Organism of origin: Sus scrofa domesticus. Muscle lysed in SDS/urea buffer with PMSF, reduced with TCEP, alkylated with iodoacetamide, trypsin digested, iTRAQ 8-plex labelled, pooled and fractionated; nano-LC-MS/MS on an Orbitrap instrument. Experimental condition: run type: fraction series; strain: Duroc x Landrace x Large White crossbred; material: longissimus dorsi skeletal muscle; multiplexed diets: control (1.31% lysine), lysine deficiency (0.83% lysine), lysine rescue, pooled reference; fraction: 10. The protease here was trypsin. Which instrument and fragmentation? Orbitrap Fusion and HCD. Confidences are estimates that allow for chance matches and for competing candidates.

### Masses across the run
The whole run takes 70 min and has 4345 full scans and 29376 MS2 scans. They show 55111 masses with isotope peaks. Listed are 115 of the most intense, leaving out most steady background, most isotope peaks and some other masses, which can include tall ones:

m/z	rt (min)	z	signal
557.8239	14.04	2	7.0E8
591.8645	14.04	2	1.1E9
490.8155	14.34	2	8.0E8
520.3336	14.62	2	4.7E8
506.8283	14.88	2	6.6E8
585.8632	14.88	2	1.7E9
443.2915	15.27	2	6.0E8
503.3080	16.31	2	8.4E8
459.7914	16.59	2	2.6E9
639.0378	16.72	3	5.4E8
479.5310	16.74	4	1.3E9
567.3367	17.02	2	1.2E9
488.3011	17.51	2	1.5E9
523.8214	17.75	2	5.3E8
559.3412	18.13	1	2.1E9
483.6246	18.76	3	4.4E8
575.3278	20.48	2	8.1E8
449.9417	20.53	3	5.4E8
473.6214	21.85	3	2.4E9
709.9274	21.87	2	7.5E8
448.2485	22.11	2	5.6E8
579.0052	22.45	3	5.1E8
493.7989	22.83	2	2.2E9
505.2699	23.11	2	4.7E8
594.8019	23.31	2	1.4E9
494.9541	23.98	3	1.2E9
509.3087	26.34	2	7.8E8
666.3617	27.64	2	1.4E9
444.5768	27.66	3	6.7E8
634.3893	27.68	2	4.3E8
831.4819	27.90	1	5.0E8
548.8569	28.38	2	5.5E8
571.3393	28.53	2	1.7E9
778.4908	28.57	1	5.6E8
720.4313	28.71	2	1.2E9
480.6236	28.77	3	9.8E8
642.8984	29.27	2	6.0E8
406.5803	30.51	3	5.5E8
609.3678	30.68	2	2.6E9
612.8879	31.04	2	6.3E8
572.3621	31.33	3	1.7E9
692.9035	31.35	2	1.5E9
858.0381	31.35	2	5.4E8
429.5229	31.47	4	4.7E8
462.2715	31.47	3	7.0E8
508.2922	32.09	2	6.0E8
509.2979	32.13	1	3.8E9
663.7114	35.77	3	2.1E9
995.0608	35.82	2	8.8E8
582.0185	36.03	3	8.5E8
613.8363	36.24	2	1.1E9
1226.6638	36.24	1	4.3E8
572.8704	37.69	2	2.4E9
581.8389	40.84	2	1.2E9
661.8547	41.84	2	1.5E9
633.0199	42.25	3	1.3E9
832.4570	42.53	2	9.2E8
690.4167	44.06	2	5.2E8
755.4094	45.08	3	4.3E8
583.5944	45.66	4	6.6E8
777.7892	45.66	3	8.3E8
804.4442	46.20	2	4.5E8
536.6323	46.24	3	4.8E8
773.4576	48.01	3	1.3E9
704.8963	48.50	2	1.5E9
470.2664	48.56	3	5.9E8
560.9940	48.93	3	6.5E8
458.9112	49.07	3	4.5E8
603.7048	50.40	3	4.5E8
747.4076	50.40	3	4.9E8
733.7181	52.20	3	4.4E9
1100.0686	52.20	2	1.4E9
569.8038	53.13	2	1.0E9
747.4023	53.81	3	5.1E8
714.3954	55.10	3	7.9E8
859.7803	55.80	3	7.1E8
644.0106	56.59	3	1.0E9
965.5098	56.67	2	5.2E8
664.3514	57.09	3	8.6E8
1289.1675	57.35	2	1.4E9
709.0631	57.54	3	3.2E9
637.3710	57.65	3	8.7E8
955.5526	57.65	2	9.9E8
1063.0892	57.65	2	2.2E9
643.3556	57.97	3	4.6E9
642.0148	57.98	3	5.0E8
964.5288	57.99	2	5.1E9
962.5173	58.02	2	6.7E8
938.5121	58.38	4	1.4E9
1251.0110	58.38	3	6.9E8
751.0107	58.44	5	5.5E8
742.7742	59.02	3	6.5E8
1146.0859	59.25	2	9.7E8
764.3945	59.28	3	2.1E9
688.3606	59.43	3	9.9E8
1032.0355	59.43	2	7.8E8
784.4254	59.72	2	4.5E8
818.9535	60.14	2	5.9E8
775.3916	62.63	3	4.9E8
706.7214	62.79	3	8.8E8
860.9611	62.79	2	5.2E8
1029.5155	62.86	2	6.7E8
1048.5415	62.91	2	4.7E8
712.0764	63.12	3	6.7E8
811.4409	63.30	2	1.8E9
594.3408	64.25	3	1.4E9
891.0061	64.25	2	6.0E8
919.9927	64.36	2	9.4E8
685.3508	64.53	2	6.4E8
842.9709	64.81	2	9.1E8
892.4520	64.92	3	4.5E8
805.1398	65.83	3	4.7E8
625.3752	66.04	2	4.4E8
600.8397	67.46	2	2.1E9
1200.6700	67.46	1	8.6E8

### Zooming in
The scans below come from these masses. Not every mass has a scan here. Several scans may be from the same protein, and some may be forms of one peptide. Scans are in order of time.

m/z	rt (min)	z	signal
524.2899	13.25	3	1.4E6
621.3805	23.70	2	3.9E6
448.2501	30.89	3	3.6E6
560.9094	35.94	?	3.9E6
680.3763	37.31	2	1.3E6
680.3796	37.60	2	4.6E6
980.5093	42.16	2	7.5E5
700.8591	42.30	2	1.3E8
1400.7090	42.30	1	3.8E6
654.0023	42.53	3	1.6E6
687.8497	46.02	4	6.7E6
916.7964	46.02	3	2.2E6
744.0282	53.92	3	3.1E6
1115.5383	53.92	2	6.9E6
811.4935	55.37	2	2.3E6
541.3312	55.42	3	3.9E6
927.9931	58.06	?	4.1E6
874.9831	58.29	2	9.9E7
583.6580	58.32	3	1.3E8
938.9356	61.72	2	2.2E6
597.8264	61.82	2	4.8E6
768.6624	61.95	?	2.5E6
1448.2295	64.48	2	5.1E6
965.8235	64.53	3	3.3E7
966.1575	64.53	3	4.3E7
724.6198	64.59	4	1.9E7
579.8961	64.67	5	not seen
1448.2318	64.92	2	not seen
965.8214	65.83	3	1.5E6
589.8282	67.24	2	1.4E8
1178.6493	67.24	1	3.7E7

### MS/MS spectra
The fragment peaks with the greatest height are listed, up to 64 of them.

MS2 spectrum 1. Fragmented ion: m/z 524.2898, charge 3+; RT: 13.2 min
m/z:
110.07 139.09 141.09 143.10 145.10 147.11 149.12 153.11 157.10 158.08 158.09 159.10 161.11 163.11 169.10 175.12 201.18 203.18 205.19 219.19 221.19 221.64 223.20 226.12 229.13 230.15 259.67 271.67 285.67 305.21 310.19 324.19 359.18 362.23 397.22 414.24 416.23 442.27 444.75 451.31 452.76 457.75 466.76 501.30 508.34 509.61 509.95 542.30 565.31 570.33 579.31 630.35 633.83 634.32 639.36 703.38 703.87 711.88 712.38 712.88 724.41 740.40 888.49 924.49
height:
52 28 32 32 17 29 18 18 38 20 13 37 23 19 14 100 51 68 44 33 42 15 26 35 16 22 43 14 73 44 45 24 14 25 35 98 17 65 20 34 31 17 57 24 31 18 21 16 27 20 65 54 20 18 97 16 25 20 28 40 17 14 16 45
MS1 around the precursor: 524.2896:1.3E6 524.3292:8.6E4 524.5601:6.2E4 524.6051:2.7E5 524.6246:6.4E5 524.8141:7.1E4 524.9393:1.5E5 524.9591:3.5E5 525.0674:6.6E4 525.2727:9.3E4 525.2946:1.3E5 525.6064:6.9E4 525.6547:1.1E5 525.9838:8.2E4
Fragment annotation: 175.12 is y1 +R | 414.24 is y4 +PAA | 542.30 is y5 +Q | 639.36 is y6 +P | 740.40 is y7 +T | 924.49 is y9 +PS | 362.23 is b1 +[iTRAQ8plex]-G | 259.67 is b2 2+ +R | 324.19 is b3 2+ +E | 416.23 is b5 2+ +PS | 466.76 is b6 2+ +T | 579.31 is b8 2+ +PQ | 158.09 is y1-NH3 | 229.13 is y2-NH3 | 397.22 is y4-NH3 | 501.30 is b2-NH3 | 630.35 is b3-NH3 | 457.75 is b6-H2O 2+
Candidate sequences:
1. [iTRAQ8plex]-GREPSTPQPAAR 0.99
Source protein: Pre-B-cell leukemia homeobox interacting protein 1 (PBXIP1, A0A0B8RTE0)

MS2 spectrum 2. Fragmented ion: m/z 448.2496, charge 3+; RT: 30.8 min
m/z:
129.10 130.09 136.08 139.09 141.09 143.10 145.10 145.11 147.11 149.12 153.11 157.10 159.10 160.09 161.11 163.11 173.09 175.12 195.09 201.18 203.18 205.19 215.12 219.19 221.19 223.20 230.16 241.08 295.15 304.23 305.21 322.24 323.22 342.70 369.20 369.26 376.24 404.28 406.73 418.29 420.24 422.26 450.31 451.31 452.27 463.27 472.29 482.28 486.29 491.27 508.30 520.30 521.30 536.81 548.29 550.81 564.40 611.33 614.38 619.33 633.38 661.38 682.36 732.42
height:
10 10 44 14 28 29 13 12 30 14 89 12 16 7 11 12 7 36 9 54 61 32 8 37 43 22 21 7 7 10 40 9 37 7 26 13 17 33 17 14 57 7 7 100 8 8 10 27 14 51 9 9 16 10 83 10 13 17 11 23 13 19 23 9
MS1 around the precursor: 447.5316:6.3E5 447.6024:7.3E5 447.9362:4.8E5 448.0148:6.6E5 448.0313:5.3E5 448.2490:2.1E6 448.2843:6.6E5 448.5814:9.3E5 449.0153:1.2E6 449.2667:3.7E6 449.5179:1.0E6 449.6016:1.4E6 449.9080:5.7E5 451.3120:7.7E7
Fragment annotation: 175.12 is y1 +R | 369.20 is y3 +GH | 482.28 is y4 +L | 611.33 is y5 +E | 682.36 is y6 +A | 420.24 is b1 +[iTRAQ8plex]-D | 491.27 is b2 +A | 548.29 is b3 +G | 661.38 is b4 +L | 732.42 is b5 +A | 295.15 is y2-NH3 | 463.27 is a2 | 520.30 is a3 | 633.38 is a4
Candidate sequences:
1. [iTRAQ8plex]-DAGLAELGHR 0.99
Source protein: Pre-B-cell leukemia homeobox interacting protein 1 (PBXIP1, A0A0B8RTE0)

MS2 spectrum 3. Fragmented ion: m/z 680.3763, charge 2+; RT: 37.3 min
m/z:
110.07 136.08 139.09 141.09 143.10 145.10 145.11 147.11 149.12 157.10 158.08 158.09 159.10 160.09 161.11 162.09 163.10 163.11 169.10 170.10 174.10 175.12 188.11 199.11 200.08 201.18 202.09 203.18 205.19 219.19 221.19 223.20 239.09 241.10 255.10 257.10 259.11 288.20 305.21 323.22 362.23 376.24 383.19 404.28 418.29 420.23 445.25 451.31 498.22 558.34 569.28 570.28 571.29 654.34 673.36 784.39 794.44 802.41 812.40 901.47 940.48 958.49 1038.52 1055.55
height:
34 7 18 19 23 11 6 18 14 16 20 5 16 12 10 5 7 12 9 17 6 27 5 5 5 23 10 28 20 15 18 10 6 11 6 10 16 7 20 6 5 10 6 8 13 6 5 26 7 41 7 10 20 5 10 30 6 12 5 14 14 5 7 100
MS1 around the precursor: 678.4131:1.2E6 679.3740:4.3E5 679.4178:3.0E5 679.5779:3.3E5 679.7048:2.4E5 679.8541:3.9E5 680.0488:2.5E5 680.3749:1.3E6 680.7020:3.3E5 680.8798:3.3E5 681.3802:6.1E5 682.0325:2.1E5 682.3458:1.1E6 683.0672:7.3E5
Fragment annotation: 175.12 is y1 +R | 445.25 is y4 +AQA | 558.34 is y5 +L | 673.36 is y6 +D | 901.47 is y8 +VE | 958.49 is y9 +G | 158.09 is y1-NH3 | 784.39 is y7-H2O | 940.48 is y9-H2O
Candidate sequences:
1. [iTRAQ8plex]-PGVEDLAQAR 0.99
Source protein: Pre-B-cell leukemia homeobox interacting protein 1 (PBXIP1, A0A0B8RTE0)

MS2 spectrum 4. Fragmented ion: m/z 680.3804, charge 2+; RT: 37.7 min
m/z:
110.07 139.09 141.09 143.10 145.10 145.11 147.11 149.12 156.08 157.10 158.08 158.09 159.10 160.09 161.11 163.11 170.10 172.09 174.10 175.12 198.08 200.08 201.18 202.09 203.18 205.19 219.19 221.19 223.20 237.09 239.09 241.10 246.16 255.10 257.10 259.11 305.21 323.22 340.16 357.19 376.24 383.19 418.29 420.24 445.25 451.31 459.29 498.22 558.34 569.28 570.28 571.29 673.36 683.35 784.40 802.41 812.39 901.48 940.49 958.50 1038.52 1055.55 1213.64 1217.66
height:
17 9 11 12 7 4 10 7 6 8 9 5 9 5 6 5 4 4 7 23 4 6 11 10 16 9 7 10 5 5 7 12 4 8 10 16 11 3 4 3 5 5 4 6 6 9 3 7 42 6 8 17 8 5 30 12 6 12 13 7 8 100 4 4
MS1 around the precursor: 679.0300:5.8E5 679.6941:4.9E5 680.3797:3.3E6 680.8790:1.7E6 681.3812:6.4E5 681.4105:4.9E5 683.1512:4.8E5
Same precursor as scan 3 and at about the same time. Shared peaks include scan 3's y1, y4, y5, y6, y8 and y9.
Fragment annotation: 175.12 is y1 +R | 246.16 is y2 +A | 445.25 is y4 +AQ | 558.34 is y5 +L | 673.36 is y6 +D | 901.48 is y8 +VE | 958.50 is y9 +G | 459.29 is b2 +[iTRAQ8plex]-PG | 158.09 is y1-NH3 | 357.19 is y3-NH3 | 784.40 is y7-H2O | 940.49 is y9-H2O
Candidate sequences:
1. [iTRAQ8plex]-PGVEDLAQAR 0.99
Source protein: Pre-B-cell leukemia homeobox interacting protein 1 (PBXIP1, A0A0B8RTE0)

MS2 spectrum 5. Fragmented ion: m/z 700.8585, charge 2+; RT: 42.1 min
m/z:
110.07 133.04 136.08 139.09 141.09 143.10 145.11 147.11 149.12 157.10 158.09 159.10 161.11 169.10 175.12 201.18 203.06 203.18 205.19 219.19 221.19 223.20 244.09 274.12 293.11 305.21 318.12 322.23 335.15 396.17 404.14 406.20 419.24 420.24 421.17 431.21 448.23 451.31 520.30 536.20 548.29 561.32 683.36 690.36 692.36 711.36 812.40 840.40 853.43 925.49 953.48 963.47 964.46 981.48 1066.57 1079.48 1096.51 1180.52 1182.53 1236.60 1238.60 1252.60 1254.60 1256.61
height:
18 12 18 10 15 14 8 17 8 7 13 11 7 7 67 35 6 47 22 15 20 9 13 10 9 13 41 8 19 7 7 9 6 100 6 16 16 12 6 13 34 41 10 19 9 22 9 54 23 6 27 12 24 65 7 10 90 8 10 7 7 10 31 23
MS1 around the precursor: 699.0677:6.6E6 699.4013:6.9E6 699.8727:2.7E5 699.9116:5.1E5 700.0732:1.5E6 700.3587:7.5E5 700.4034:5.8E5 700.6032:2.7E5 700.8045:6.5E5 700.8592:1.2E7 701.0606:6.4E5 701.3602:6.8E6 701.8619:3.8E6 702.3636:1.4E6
Fragment annotation: 175.12 is y1 +R | 335.15 is y2 +C[Carbamidomethyl] | 448.23 is y3 +L | 561.32 is y4 +L | 690.36 is y5 +E | 853.43 is y6 +Y | 981.48 is y7 +Q | 420.24 is b1 +[iTRAQ8plex]-D | 548.29 is b2 +Q | 711.36 is b3 +Y | 840.40 is b4 +E | 953.48 is b5 +L | 1066.57 is b6 +L | 158.09 is y1-NH3 | 318.12 is y2-NH3 | 431.21 is y3-NH3 | 963.47 is y7-H2O | 964.46 is y7-NH3 | 520.30 is a2 | 683.36 is a3 | 812.40 is a4 | 925.49 is a5 | 692.36 is precursor-NH3 2+ | 274.12 is internal LC[Carbamidomethyl] | 293.11 is internal YE | 406.20 is internal YEL | 421.17 is internal QYE | 133.04 is Imm-C(cam) | 136.08 is Imm-Y
Candidate sequences:
1. [iTRAQ8plex]-DQYELLC[Carbamidomethyl]R 0.99
Source protein: Serotransferrin (TF, P09571)

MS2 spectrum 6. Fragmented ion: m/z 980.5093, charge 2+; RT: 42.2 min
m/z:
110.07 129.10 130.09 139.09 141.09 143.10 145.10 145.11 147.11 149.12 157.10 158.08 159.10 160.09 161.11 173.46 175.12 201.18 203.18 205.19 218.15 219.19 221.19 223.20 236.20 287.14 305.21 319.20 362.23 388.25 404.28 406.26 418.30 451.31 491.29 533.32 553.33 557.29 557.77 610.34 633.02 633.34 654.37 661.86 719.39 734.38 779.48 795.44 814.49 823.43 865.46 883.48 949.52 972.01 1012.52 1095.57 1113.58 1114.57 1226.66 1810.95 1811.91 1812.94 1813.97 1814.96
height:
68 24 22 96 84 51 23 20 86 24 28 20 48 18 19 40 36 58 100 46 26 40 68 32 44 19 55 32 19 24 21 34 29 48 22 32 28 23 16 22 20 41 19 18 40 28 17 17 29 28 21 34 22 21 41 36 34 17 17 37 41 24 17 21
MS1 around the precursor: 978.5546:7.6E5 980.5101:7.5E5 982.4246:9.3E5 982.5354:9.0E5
Fragment annotation: no assignments
Candidate sequences: unassigned

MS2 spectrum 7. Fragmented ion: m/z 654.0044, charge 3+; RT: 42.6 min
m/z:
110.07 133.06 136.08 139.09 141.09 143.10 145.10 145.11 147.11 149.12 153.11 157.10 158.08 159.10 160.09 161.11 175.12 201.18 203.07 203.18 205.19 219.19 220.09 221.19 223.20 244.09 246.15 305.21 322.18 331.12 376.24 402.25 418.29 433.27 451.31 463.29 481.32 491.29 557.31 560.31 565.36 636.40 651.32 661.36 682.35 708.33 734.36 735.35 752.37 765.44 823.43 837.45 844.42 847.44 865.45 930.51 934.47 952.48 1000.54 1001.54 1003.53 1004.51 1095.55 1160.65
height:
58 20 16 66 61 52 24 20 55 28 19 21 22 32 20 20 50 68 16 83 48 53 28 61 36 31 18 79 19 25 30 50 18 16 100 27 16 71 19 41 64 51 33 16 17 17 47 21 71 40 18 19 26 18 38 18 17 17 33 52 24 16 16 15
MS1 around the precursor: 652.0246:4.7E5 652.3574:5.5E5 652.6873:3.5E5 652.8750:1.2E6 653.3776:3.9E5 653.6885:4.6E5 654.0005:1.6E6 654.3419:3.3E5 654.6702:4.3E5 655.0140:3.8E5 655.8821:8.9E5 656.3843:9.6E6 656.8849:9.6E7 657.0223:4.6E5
Fragment annotation: 451.31 is y1 +K[iTRAQ8plex] | 565.36 is y2 +N | 636.40 is y3 +A | 765.44 is y4 +E | 1095.55 is y7 +SN[Deamidated]Q | 735.35 is y10 2+ +C[Carbamidomethyl]TI | 491.29 is b1 +[iTRAQ8plex]-W | 651.32 is b2 +C[Carbamidomethyl] | 752.37 is b3 +T | 865.45 is b4 +I | 952.48 is b5 +S | 734.36 is b3-H2O | 847.44 is b4-H2O | 934.47 is b5-H2O | 463.29 is a1 | 837.45 is a4 | 331.12 is internal SN[Deamidated]Q
Candidate sequences:
1. [iTRAQ8plex]-WC[Carbamidomethyl]TISN[Deamidated]QEANK[iTRAQ8plex] 0.65
2. [iTRAQ8plex]-WC[Carbamidomethyl]TISNQ[Deamidated]EANK[iTRAQ8plex] 0.25
3. [iTRAQ8plex]-WC[Carbamidomethyl]TISNQEANK[iTRAQ8plex] via the M+1 peak 0.10
Source protein: Serotransferrin (TF, P09571)

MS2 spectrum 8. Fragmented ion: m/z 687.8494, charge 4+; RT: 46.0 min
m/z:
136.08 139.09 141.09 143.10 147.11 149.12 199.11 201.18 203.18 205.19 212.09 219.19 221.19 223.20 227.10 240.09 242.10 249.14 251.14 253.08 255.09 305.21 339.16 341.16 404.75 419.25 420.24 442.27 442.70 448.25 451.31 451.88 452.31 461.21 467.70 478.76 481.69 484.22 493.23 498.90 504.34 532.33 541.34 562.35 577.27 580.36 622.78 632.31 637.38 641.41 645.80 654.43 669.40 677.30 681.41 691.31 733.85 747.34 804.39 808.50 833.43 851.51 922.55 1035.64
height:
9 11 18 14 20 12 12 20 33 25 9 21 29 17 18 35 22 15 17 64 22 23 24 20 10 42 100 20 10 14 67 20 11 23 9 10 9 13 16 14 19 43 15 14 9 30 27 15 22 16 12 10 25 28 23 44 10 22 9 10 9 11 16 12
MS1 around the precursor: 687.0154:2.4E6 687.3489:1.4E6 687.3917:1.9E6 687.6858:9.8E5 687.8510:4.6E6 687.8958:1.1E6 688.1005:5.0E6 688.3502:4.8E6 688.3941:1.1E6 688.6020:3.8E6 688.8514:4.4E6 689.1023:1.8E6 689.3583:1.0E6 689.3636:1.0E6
Fragment annotation: 451.31 is y1 +K[iTRAQ8plex] | 580.36 is y2 +E | 681.41 is y3 +T | 420.24 is b1 +[iTRAQ8plex]-D | 632.31 is b3 +PD | 747.34 is b4 +D | 442.70 is b5 2+ +H | 493.23 is b6 2+ +T | 622.78 is b8 2+ +VC[Carbamidomethyl] | 691.31 is b9 2+ +H | 461.21 is b9 3+ | 498.90 is b10 3+ +L | 804.39 is b11 2+ +L | 562.35 is y2-H2O | 484.22 is b6-H2O 2+
Candidate sequences:
1. [iTRAQ8plex]-DPDDHTVC[Carbamidomethyl]HLLFANQTEK[iTRAQ8plex] 0.99
Source protein: NADH-cytochrome b5 reductase 3 (CYB5R3, P83686)

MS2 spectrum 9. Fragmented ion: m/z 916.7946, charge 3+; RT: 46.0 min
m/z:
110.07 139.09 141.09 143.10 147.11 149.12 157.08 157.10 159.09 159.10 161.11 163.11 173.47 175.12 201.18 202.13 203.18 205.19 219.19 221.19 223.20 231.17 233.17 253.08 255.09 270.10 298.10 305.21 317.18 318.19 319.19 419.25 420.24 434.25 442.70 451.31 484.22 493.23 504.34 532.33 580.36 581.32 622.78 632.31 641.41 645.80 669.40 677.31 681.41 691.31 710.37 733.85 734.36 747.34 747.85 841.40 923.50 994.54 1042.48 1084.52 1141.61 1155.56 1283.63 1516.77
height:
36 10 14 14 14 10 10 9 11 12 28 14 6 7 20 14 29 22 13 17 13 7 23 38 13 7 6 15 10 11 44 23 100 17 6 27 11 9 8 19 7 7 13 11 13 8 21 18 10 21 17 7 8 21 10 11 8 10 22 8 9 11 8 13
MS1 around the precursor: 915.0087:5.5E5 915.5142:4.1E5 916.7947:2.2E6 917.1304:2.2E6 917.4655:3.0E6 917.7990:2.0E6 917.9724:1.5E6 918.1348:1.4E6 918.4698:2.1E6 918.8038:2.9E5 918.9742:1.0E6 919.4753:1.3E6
The same neutral mass as scan 8, in a different charge state and at about the same time. Shared peaks include scan 8's b4, b5 2+, b6 2+, b8 2+, b9 2+, y1, y2 and y3.
Fragment annotation: 451.31 is y1 +K[iTRAQ8plex] | 580.36 is y2 +E | 681.41 is y3 +T | 923.50 is y5 +NQ | 994.54 is y6 +A | 1141.61 is y7 +F | 420.24 is b1 +[iTRAQ8plex]-D | 632.31 is b3 +PD | 747.34 is b4 +D | 442.70 is b5 2+ +H | 493.23 is b6 2+ +T | 1084.52 is b7 +V | 622.78 is b8 2+ +C[Carbamidomethyl] | 691.31 is b9 2+ +H | 747.85 is b10 2+ +L | 484.22 is b6-H2O 2+ | 110.07 is Imm-H
Candidate sequences:
1. [iTRAQ8plex]-DPDDHTVC[Carbamidomethyl]HLLFANQTEK[iTRAQ8plex] 0.99
Source protein: NADH-cytochrome b5 reductase 3 (CYB5R3, P83686)

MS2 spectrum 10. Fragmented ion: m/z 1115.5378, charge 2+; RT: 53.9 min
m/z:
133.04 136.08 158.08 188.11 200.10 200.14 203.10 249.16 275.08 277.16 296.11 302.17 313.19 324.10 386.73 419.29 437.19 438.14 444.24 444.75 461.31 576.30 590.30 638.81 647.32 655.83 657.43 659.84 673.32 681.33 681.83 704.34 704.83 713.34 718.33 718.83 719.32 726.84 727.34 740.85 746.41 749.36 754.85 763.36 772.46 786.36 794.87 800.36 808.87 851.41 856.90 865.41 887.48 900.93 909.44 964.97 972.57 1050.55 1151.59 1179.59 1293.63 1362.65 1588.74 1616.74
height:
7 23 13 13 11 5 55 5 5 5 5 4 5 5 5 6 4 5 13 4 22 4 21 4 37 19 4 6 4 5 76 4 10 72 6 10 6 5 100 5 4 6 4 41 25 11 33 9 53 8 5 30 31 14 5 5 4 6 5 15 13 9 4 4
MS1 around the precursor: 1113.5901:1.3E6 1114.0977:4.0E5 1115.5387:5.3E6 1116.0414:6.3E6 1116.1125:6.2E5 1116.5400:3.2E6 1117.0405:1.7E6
Fragment annotation: 203.10 is y2 +PS | 302.17 is y3 +V | 461.31 is b1 +[iTRAQ8plex]-R | 657.43 is b3 +PV | 772.46 is b4 +D | 887.48 is b5 +D | 1050.55 is b6 +Y | 1179.59 is b7 +E | 1293.63 is b8 +N | 647.32 is b8 2+ | 727.34 is b9 2+ +C[Carbamidomethyl] | 1616.74 is b10 +Y | 808.87 is b10 2+ | 865.41 is b11 2+ +L | 900.93 is b12 2+ +A | 964.97 is b13 2+ +Q | 638.81 is b8-NH3 2+ | 718.33 is b9-H2O 2+ | 718.83 is b9-NH3 2+ | 800.36 is b10-NH3 2+ | 856.90 is b11-NH3 2+ | 1151.59 is a7 | 1588.74 is a10 | 200.10 is internal AQ | 249.16 is internal YL-CO | 275.08 is internal NC[Carbamidomethyl] | 277.16 is internal YL | 296.11 is internal C[Carbamidomethyl]Y-CO | 313.19 is internal LAQ | 324.10 is internal C[Carbamidomethyl]Y | 437.19 is internal C[Carbamidomethyl]YL | 438.14 is internal NC[Carbamidomethyl]Y | 133.04 is Imm-C(cam) | 136.08 is Imm-Y
Candidate sequences:
1. [iTRAQ8plex]-RPVDDYENC[Carbamidomethyl]YLAQVPS 0.99
Source protein: Serotransferrin (TF, P09571) (or a close relative)

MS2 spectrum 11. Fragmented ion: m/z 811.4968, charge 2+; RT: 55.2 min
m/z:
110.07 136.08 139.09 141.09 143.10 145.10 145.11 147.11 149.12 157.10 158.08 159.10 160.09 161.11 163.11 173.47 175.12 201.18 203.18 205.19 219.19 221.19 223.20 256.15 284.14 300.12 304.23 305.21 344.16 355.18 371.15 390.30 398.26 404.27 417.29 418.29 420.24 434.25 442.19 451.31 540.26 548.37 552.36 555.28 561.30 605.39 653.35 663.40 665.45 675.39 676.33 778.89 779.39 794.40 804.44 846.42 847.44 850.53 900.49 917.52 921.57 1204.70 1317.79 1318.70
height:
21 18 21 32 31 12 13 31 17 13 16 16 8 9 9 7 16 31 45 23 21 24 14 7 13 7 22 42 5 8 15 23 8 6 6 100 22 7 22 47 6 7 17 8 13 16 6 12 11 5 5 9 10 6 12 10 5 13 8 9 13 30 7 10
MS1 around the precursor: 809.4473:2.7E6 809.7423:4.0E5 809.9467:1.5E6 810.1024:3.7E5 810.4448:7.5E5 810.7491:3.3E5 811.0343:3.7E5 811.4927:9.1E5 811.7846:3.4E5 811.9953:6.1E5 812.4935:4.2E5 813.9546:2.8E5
Fragment annotation: 451.31 is y1 +K[iTRAQ8plex] | 552.36 is y2 +T | 665.45 is y3 +L | 850.53 is y5 +GQ | 921.57 is y6 +A | 1204.70 is y8 +PW | 418.29 is b1 +[iTRAQ8plex]-L | 390.30 is a1 | 355.18 is internal PWA | 540.26 is internal PWAGQ
Candidate sequences:
1. [iTRAQ8plex]-LPWAGQLTK[iTRAQ8plex] 0.99
Source protein: Pre-B-cell leukemia homeobox interacting protein 1 (PBXIP1, A0A0B8RTE0)

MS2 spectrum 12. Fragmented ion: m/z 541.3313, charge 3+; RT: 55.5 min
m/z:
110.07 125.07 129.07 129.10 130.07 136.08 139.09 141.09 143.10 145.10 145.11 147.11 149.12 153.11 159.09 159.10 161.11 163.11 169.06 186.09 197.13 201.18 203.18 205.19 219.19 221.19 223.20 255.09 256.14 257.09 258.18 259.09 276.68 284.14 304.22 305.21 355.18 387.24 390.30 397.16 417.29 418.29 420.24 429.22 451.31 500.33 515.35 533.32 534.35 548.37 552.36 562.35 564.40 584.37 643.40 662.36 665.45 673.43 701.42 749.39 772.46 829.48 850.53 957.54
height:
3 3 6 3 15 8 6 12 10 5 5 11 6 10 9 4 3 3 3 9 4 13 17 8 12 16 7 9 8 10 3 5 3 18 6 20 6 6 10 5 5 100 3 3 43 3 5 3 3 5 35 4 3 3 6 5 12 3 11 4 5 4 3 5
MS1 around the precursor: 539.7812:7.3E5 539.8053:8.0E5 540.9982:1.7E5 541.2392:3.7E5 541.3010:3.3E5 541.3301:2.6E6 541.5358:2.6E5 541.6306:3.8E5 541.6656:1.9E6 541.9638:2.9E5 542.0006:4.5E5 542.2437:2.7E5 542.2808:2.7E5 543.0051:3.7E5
Same neutral mass as scan 11, in a different charge state and at about the same time. Shared peaks include that scan's b1, y1, y2, y3 and y5.
Fragment annotation: 451.31 is y1 +K[iTRAQ8plex] | 552.36 is y2 +T | 276.68 is y2 2+ | 665.45 is y3 +L | 850.53 is y5 +GQ | 418.29 is b1 +[iTRAQ8plex]-L | 515.35 is b2 +P | 701.42 is b3 +W | 772.46 is b4 +A | 829.48 is b5 +G | 957.54 is b6 +Q | 534.35 is y2-H2O | 390.30 is a1 | 673.43 is a3 | 129.07 is internal AG | 186.09 is internal GQ | 256.14 is internal PW-CO | 284.14 is internal PW | 355.18 is internal PWA | 159.09 is Imm-W
Candidate sequences:
1. [iTRAQ8plex]-LPWAGQLTK[iTRAQ8plex] 0.99
Source protein: Pre-B-cell leukemia homeobox interacting protein 1 (PBXIP1, A0A0B8RTE0)

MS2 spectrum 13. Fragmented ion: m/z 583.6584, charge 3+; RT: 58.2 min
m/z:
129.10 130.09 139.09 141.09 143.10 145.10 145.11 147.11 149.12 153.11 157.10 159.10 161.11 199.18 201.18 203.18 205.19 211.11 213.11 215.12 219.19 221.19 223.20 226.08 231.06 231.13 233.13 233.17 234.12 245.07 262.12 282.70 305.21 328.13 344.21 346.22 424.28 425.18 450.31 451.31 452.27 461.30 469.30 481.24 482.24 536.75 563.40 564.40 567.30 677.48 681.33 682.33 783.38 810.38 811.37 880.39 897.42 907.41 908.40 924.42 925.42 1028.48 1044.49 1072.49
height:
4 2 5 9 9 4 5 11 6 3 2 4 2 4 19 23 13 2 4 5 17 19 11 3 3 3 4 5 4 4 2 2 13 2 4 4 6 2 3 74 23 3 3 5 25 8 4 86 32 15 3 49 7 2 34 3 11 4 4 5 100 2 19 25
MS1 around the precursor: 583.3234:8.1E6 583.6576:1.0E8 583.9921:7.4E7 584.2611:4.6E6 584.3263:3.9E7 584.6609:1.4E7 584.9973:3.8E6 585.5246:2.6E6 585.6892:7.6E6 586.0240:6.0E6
Fragment annotation: 451.31 is y1 +K[iTRAQ8plex] | 564.40 is y2 +L | 282.70 is y2 2+ | 677.48 is y3 +I | 567.30 is b2 +[iTRAQ8plex]-FD | 682.33 is b3 +D | 811.37 is b4 +E | 925.42 is b5 +N | 1072.49 is b6 +F | 907.41 is b5-H2O | 908.40 is b5-NH3 | 424.28 is a1 | 783.38 is a4 | 897.42 is a5 | 1044.49 is a6 | 231.06 is internal DD | 234.12 is internal NF-CO | 245.07 is internal DE | 262.12 is internal NF
Candidate sequences:
1. [iTRAQ8plex]-FDDENFILK[iTRAQ8plex] 0.99
Source protein: Peptidyl-prolyl cis-trans isomerase A (PPIA, P62936)

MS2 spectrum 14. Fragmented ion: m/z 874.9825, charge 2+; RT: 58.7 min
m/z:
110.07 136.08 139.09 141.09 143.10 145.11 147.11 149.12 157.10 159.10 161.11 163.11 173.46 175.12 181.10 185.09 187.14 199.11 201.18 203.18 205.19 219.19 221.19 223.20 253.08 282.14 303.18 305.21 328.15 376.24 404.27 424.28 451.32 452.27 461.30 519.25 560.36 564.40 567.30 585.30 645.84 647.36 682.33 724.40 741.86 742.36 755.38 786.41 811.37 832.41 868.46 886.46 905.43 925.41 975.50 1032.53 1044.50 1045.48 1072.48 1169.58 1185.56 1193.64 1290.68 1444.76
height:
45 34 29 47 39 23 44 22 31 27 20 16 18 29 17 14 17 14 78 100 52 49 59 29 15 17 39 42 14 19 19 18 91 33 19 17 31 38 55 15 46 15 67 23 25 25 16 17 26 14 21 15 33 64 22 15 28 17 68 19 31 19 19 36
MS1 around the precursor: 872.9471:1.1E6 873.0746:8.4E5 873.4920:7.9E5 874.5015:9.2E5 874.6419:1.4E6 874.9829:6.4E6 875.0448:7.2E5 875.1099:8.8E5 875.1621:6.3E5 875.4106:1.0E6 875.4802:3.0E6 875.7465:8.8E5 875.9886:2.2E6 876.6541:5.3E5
Same neutral mass as scan 13, in a different charge state and at about the same time. The peaks in common include that scan's b2, b3, b4, b5, b6, y1 and y2.
Fragment annotation: 451.32 is y1 +K[iTRAQ8plex] | 564.40 is y2 +L | 567.30 is b2 +[iTRAQ8plex]-FD | 682.33 is b3 +D | 811.37 is b4 +E | 925.41 is b5 +N | 1072.48 is b6 +F | 1185.56 is b7 +I | 424.28 is a1 | 305.21 is whole tag
Candidate sequences:
1. [iTRAQ8plex]-FDDENFILK[iTRAQ8plex] 0.99
Source protein: Peptidyl-prolyl cis-trans isomerase A (PPIA, P62936)

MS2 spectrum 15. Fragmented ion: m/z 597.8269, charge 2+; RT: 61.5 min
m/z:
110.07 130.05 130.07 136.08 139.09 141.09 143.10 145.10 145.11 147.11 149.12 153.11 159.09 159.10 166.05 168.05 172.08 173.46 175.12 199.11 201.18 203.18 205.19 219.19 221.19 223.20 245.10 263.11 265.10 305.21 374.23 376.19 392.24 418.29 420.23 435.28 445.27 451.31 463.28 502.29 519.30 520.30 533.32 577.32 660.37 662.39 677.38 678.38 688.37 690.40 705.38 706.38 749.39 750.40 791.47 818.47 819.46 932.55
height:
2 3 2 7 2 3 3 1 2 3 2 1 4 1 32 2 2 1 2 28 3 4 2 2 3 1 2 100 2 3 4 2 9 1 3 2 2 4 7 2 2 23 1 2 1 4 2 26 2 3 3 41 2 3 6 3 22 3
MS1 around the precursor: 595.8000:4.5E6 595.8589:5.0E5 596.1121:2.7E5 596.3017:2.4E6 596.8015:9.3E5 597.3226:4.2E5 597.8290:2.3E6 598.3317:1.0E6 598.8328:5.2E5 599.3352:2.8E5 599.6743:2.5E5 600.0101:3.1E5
Fragment annotation: 166.05 is y1 +M[Oxidation] | 263.11 is y2 +P | 376.19 is y3 +I | 392.24 is b1 +[iTRAQ8plex]-S | 463.28 is b2 +A | 520.30 is b3 +G | 706.38 is b4 +W | 819.46 is b5 +I | 932.55 is b6 +I | 199.11 is y2-CH4SO | 245.10 is y2-H2O | 445.27 is b2-H2O | 502.29 is b3-H2O | 688.37 is b4-H2O | 435.28 is a2 | 678.38 is a4 | 791.47 is a5 | 159.09 is Imm-W
Candidate sequences:
1. [iTRAQ8plex]-SAGWIIPM[Oxidation] 0.98
Source protein: Serotransferrin (TF, P09571) (or a close relative)

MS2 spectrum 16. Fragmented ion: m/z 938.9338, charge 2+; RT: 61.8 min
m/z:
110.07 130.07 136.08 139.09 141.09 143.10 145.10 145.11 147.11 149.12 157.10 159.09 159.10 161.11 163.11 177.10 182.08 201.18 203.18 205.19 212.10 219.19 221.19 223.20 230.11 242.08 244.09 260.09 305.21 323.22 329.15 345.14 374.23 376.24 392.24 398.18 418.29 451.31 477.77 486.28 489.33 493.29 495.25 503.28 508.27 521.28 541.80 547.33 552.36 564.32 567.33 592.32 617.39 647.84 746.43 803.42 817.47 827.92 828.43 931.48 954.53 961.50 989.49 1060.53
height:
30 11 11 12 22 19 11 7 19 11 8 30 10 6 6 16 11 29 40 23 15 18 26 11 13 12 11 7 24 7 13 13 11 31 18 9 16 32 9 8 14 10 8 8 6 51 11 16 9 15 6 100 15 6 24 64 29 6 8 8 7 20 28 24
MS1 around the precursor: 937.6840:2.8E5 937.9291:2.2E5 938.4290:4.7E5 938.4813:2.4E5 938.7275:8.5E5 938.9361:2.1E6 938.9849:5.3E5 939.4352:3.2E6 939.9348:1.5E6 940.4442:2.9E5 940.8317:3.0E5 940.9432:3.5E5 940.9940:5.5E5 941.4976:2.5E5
Fragment annotation: 182.08 is y1 +Y | 329.15 is y2 +F | 392.24 is b1 +[iTRAQ8plex]-S | 521.28 is b2 +E | 592.32 is b3 +A | 803.42 is b5 +PN | 989.49 is b6 +W | 1060.53 is b7 +A | 503.28 is b2-H2O | 493.29 is a2 | 564.32 is a3 | 961.50 is a6 | 242.08 is internal DSG-H2O | 260.09 is internal DSG | 345.14 is internal TQD | 398.18 is internal PNW | 136.08 is Imm-Y | 159.09 is Imm-W
Candidate sequences:
1. [iTRAQ8plex]-SEAPNWATQDSGFY 0.99
Source protein: Eukaryotic translation initiation factor 3 subunit E (EIF3E, A0A8D0PRP9)

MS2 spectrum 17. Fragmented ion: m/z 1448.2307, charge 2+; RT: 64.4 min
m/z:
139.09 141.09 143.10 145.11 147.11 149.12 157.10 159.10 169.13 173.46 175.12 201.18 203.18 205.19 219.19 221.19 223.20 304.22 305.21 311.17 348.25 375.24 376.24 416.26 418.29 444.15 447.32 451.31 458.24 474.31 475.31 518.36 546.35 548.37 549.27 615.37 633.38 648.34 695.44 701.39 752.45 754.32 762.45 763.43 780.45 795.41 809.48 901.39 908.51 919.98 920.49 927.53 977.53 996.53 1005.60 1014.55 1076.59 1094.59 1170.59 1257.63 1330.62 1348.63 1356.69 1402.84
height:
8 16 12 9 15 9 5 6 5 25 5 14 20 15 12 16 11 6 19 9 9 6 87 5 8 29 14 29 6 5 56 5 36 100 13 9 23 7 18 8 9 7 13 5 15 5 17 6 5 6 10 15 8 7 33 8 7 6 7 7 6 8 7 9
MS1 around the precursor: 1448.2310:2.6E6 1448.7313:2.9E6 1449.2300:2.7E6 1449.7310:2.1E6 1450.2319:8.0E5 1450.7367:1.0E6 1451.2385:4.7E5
Fragment annotation: 451.31 is y1 +K[iTRAQ8plex] | 548.37 is y2 +P | 695.44 is y3 +F | 809.48 is y4 +N | 1005.60 is y6 +PV | 376.24 is b1 +[iTRAQ8plex]-A | 475.31 is b2 +V | 546.35 is b3 +A | 633.38 is b4 +S | 780.45 is b5 +F | 927.53 is b6 +F | 1014.55 is b7 +S | 1348.63 is b10 +SSC[Carbamidomethyl] | 615.37 is b4-H2O | 762.45 is b5-H2O | 996.53 is b7-H2O | 1170.59 is b9-H2O | 1330.62 is b10-H2O | 348.25 is a1 | 447.32 is a2 | 518.36 is a3 | 752.45 is a5 | 311.17 is internal PVN | 444.15 is internal PC[Carbamidomethyl]AD | 458.24 is internal PVNF
Candidate sequences:
1. [iTRAQ8plex]-AVASFFSSSC[Carbamidomethyl]VPC[Carbamidomethyl]ADPVNFPK[iTRAQ8plex] 0.99
Source protein: Serotransferrin (TF, P09571)

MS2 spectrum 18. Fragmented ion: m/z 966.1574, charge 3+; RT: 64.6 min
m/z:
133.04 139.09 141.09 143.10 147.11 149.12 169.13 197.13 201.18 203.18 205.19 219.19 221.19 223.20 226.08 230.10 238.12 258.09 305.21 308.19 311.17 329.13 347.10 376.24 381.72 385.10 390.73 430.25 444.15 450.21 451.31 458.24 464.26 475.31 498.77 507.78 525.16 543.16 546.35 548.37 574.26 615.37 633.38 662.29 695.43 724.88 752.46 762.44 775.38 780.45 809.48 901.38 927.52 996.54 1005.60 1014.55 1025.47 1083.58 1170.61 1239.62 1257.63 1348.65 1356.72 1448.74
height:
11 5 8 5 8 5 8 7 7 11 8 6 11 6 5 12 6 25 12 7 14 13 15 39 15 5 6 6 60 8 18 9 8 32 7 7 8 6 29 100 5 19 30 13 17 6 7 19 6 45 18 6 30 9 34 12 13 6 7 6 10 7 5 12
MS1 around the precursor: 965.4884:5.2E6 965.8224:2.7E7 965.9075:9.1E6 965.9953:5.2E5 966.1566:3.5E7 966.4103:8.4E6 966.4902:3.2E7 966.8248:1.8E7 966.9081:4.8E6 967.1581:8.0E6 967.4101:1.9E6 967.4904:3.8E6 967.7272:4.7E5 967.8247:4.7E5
Fragment annotation: 451.31 is y1 +K[iTRAQ8plex] | 548.37 is y2 +P | 695.43 is y3 +F | 809.48 is y4 +N | 1005.60 is y6 +PV | 1448.74 is y10 | 724.88 is y10 2+ | 376.24 is b1 +[iTRAQ8plex]-A | 475.31 is b2 +V | 546.35 is b3 +A | 633.38 is b4 +S | 780.45 is b5 +F | 927.52 is b6 +F | 1014.55 is b7 +S | 1348.65 is b10 +SSC[Carbamidomethyl] | 615.37 is b4-H2O | 762.44 is b5-H2O | 996.54 is b7-H2O | 1083.58 is b8-H2O | 1170.61 is b9-H2O | 752.46 is a5 | 169.13 is internal VP-CO | 197.13 is internal VP | 258.09 is internal PC[Carbamidomethyl] | 311.17 is internal PVN | 329.13 is internal PC[Carbamidomethyl]A | 347.10 is internal C[Carbamidomethyl]AD | 444.15 is internal PC[Carbamidomethyl]AD | 458.24 is internal PVNF | 133.04 is Imm-C(cam) | 305.21 is whole tag
Candidate sequences:
1. [iTRAQ8plex]-AVASFFSSSC[Carbamidomethyl]VPC[Carbamidomethyl]ADPVNFPK[iTRAQ8plex] via the M+1 peak 0.99
Source protein: Serotransferrin (TF, P09571)

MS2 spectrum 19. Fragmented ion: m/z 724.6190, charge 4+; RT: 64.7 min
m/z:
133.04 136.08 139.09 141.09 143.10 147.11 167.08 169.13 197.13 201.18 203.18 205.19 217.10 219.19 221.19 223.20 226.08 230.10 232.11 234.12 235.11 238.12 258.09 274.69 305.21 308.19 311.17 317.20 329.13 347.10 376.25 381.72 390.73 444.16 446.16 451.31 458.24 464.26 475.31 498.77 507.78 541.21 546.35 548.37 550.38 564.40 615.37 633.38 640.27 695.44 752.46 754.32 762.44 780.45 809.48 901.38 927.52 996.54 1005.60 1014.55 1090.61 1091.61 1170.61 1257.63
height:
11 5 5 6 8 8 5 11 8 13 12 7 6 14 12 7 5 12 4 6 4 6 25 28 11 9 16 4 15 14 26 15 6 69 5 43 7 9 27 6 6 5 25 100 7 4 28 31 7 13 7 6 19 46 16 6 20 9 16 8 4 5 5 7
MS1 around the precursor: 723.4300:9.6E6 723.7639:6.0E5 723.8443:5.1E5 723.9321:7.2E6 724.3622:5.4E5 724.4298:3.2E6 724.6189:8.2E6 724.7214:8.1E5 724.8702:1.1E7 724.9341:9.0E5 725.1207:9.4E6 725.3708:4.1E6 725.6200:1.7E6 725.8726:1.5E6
Same neutral mass as scan 17, at another charge and at about the same time. Recurring here: scan 17's b5, b6, b7, y1, y2, y3, y4 and y6.
Fragment annotation: 451.31 is y1 +K[iTRAQ8plex] | 548.37 is y2 +P | 274.69 is y2 2+ | 695.44 is y3 +F | 809.48 is y4 +N | 1005.60 is y6 +PV | 376.25 is b1 +[iTRAQ8plex]-A | 475.31 is b2 +V | 546.35 is b3 +A | 633.38 is b4 +S | 780.45 is b5 +F | 927.52 is b6 +F | 1014.55 is b7 +S | 615.37 is b4-H2O | 762.44 is b5-H2O | 996.54 is b7-H2O | 1170.61 is b9-H2O | 752.46 is a5 | 169.13 is internal VP-CO | 197.13 is internal VP | 230.10 is internal PC[Carbamidomethyl]-CO | 235.11 is internal SF | 258.09 is internal PC[Carbamidomethyl] | 311.17 is internal PVN | 329.13 is internal PC[Carbamidomethyl]A | 347.10 is internal C[Carbamidomethyl]AD | 444.16 is internal PC[Carbamidomethyl]AD | 458.24 is internal PVNF | 541.21 is internal PC[Carbamidomethyl]ADP | 640.27 is internal PC[Carbamidomethyl]ADPV | 133.04 is Imm-C(cam)
Candidate sequences:
1. [iTRAQ8plex]-AVASFFSSSC[Carbamidomethyl]VPC[Carbamidomethyl]ADPVNFPK[iTRAQ8plex] 0.99
Source protein: Serotransferrin (TF, P09571)

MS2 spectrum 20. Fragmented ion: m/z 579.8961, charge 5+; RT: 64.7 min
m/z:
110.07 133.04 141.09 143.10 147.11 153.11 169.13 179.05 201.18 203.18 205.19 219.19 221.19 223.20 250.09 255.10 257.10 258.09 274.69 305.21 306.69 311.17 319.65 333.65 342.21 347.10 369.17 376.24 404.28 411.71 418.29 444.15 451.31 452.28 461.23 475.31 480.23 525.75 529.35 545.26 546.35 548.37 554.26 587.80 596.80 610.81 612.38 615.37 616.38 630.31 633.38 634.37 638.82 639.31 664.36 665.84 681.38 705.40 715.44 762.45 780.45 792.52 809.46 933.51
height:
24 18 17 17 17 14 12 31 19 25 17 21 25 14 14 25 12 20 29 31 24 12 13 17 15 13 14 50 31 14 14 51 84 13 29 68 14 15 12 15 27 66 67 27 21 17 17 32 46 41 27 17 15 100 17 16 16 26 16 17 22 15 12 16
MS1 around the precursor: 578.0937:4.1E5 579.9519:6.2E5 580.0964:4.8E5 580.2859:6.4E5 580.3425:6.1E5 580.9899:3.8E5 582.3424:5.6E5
Same neutral mass as scan 17, in a different charge state and at about the same time. The peaks in common include scan 17's b1, b2, b3, b4, b5, y1 and y2.
Fragment annotation: 451.31 is y1 +K[iTRAQ8plex] | 548.37 is y2 +P | 274.69 is y2 2+ | 376.24 is b1 +[iTRAQ8plex]-A | 475.31 is b2 +V | 546.35 is b3 +A | 633.38 is b4 +S | 780.45 is b5 +F | 615.37 is b4-H2O | 762.45 is b5-H2O | 347.10 is internal C[Carbamidomethyl]AD | 444.15 is internal PC[Carbamidomethyl]AD | 133.04 is Imm-C(cam) | 305.21 is whole tag
Candidate sequences:
1. [iTRAQ8plex]-AVASFFSSSC[Carbamidomethyl]VPC[Carbamidomethyl]ADPVNFPK[iTRAQ8plex] 0.90
Source protein: Serotransferrin (TF, P09571)

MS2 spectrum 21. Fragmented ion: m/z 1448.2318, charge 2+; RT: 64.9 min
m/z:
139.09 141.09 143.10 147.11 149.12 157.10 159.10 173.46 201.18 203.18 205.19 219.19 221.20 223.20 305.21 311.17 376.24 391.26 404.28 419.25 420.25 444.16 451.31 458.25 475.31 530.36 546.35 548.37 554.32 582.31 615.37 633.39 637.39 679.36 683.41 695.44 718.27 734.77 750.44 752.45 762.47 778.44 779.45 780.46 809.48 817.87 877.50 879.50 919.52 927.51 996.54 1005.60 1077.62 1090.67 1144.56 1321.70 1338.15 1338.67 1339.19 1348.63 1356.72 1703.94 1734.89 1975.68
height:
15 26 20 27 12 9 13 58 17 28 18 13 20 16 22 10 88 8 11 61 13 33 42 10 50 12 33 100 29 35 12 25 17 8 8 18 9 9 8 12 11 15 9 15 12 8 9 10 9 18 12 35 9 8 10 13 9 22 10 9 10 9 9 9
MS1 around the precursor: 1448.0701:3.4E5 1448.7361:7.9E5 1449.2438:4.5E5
The same neutral mass as scan 19, in a different charge state and at about the same time. Recurring here: that scan's b4, b5, b6, y1, y2, y3, y4 and y6.
Fragment annotation: 451.31 is y1 +K[iTRAQ8plex] | 548.37 is y2 +P | 695.44 is y3 +F | 809.48 is y4 +N | 1005.60 is y6 +PV | 376.24 is b1 +[iTRAQ8plex]-A | 475.31 is b2 +V | 546.35 is b3 +A | 633.39 is b4 +S | 780.46 is b5 +F | 927.51 is b6 +F | 1348.63 is b10 | 530.36 is y2-H2O | 615.37 is b4-H2O | 996.54 is b7-H2O | 311.17 is internal PVN | 305.21 is whole tag
Candidate sequences:
1. [iTRAQ8plex]-AVASFFSSSC[Carbamidomethyl]VPC[Carbamidomethyl]ADPVNFPK[iTRAQ8plex] 0.99
Source protein: Serotransferrin (TF, P09571)

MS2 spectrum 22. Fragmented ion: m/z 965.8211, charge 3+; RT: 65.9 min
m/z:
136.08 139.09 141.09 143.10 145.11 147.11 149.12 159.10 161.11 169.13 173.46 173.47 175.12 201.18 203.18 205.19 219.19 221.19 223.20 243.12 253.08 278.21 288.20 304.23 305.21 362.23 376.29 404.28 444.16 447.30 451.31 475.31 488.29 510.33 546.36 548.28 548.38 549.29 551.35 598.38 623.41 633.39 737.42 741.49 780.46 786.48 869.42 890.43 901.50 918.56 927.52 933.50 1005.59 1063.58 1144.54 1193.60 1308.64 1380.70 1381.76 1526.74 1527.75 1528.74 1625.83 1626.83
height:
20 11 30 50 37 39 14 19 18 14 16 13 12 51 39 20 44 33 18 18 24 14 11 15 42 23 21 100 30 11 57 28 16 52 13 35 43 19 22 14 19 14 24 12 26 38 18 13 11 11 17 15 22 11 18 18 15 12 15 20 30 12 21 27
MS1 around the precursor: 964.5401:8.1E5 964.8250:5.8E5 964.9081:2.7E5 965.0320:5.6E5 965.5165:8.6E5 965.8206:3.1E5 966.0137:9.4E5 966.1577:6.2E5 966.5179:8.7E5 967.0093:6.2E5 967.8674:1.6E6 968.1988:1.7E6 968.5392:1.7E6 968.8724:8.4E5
Same neutral mass as scan 20, at another charge. The peaks in common include scan 20's b2, b3, b4, b5, y1 and y2.
Fragment annotation: 451.31 is y1 +K[iTRAQ8plex] | 548.38 is y2 +P | 1005.59 is y6 | 475.31 is b2 +[iTRAQ8plex]-AV | 546.36 is b3 +A | 633.39 is b4 +S | 780.46 is b5 +F | 927.52 is b6 +F | 1526.74 is b12-H2O | 1527.75 is b12-H2O isotope
Candidate sequences:
1. [iTRAQ8plex]-AVASFFSSSC[Carbamidomethyl]VPC[Carbamidomethyl]ADPVNFPK[iTRAQ8plex] 0.90
Source protein: Serotransferrin (TF, P09571)

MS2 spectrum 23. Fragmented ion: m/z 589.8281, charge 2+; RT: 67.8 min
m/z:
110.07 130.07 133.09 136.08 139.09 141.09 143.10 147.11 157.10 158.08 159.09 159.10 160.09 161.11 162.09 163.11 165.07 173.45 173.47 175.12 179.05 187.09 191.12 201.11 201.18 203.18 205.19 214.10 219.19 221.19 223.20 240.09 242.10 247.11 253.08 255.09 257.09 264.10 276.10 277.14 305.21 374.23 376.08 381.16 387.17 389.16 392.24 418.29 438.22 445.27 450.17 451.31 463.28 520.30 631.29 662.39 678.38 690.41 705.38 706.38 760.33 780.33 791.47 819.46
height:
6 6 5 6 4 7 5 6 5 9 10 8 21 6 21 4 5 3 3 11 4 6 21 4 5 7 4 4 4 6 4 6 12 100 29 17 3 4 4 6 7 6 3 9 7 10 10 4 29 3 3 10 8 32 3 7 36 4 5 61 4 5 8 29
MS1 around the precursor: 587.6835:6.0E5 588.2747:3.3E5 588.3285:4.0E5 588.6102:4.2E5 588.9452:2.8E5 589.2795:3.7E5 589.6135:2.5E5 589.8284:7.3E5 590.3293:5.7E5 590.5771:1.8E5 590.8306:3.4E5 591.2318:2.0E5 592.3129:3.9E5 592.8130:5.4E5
Compared with scan 15, this peptide measures about 16.00 Da lighter. The peaks in common include that scan's b1, b2, b3, b4 and b5. Moved by the same mass: that scan's y2 to 247.11.
Fragment annotation: 247.11 is y2 +PM | 392.24 is b1 +[iTRAQ8plex]-S | 463.28 is b2 +A | 520.30 is b3 +G | 706.38 is b4 +W | 819.46 is b5 +I | 445.27 is b2-H2O | 678.38 is a4 | 159.09 is Imm-W | 305.21 is whole tag
Candidate sequences:
1. [iTRAQ8plex]-SAGWIIPM 0.98
Source protein: Serotransferrin (TF, P09571) (or a close relative)

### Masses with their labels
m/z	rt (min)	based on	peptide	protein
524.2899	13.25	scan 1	[iTRAQ8plex]-GREPSTPQPAAR	PBXIP1
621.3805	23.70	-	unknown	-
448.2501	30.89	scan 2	[iTRAQ8plex]-DAGLAELGHR	PBXIP1
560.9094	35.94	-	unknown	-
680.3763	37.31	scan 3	[iTRAQ8plex]-PGVEDLAQAR	PBXIP1
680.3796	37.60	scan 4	[iTRAQ8plex]-PGVEDLAQAR	PBXIP1
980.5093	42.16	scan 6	unknown	-
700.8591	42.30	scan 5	[iTRAQ8plex]-DQYELLC[Carbamidomethyl]R	TF
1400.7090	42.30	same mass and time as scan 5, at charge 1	[iTRAQ8plex]-DQYELLC[Carbamidomethyl]R	TF
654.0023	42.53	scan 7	[iTRAQ8plex]-WC[Carbamidomethyl]TISN[Deamidated]QEANK[iTRAQ8plex] (modification uncertain)	TF
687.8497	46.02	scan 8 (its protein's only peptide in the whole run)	[iTRAQ8plex]-DPDDHTVC[Carbamidomethyl]HLLFANQTEK[iTRAQ8plex]	CYB5R3 (rests on one peptide)
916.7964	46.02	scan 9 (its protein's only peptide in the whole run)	[iTRAQ8plex]-DPDDHTVC[Carbamidomethyl]HLLFANQTEK[iTRAQ8plex]	CYB5R3 (rests on one peptide)
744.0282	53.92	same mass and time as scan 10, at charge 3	[iTRAQ8plex]-RPVDDYENC[Carbamidomethyl]YLAQVPS	TF (or a close relative)
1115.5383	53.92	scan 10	[iTRAQ8plex]-RPVDDYENC[Carbamidomethyl]YLAQVPS	TF (or a close relative)
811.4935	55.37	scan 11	[iTRAQ8plex]-LPWAGQLTK[iTRAQ8plex]	PBXIP1
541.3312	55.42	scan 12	[iTRAQ8plex]-LPWAGQLTK[iTRAQ8plex]	PBXIP1
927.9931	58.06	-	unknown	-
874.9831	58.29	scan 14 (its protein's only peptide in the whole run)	[iTRAQ8plex]-FDDENFILK[iTRAQ8plex]	PPIA (rests on one peptide)
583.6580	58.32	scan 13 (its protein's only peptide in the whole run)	[iTRAQ8plex]-FDDENFILK[iTRAQ8plex]	PPIA (rests on one peptide)
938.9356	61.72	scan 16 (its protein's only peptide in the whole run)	[iTRAQ8plex]-SEAPNWATQDSGFY	EIF3E (rests on one peptide)
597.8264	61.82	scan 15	[iTRAQ8plex]-SAGWIIPM[Oxidation]	TF (or a close relative)
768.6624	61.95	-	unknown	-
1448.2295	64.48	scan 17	[iTRAQ8plex]-AVASFFSSSC[Carbamidomethyl]VPC[Carbamidomethyl]ADPVNFPK[iTRAQ8plex]	TF
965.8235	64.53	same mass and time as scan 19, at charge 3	[iTRAQ8plex]-AVASFFSSSC[Carbamidomethyl]VPC[Carbamidomethyl]ADPVNFPK[iTRAQ8plex]	TF
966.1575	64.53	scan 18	[iTRAQ8plex]-AVASFFSSSC[Carbamidomethyl]VPC[Carbamidomethyl]ADPVNFPK[iTRAQ8plex] via the M+1 peak	TF
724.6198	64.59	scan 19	[iTRAQ8plex]-AVASFFSSSC[Carbamidomethyl]VPC[Carbamidomethyl]ADPVNFPK[iTRAQ8plex]	TF
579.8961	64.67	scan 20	[iTRAQ8plex]-AVASFFSSSC[Carbamidomethyl]VPC[Carbamidomethyl]ADPVNFPK[iTRAQ8plex]	TF
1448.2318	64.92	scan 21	[iTRAQ8plex]-AVASFFSSSC[Carbamidomethyl]VPC[Carbamidomethyl]ADPVNFPK[iTRAQ8plex]	TF
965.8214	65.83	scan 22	[iTRAQ8plex]-AVASFFSSSC[Carbamidomethyl]VPC[Carbamidomethyl]ADPVNFPK[iTRAQ8plex]	TF
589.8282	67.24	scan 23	[iTRAQ8plex]-SAGWIIPM	TF (or a close relative)
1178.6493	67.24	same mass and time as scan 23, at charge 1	[iTRAQ8plex]-SAGWIIPM	TF (or a close relative)

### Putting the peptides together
- Scans 1, 2, 3, 4, 11 and 12: 4 peptides of Pre-B-cell leukemia homeobox interacting protein 1 (PBXIP1, A0A0B8RTE0). These scans cover residues 164-185, 431-440 and 631-639 of its 732 residues.
- Scans 5, 7, 10, 15, 17, 18, 19, 20, 21, 22 and 23: 5 peptides of Serotransferrin (TF, P09571). These scans cover residues 8-18, 124-131, 148-168, 225-232 and 237-252 of its 696 residues. 2 of the peptides could also come from a close relative.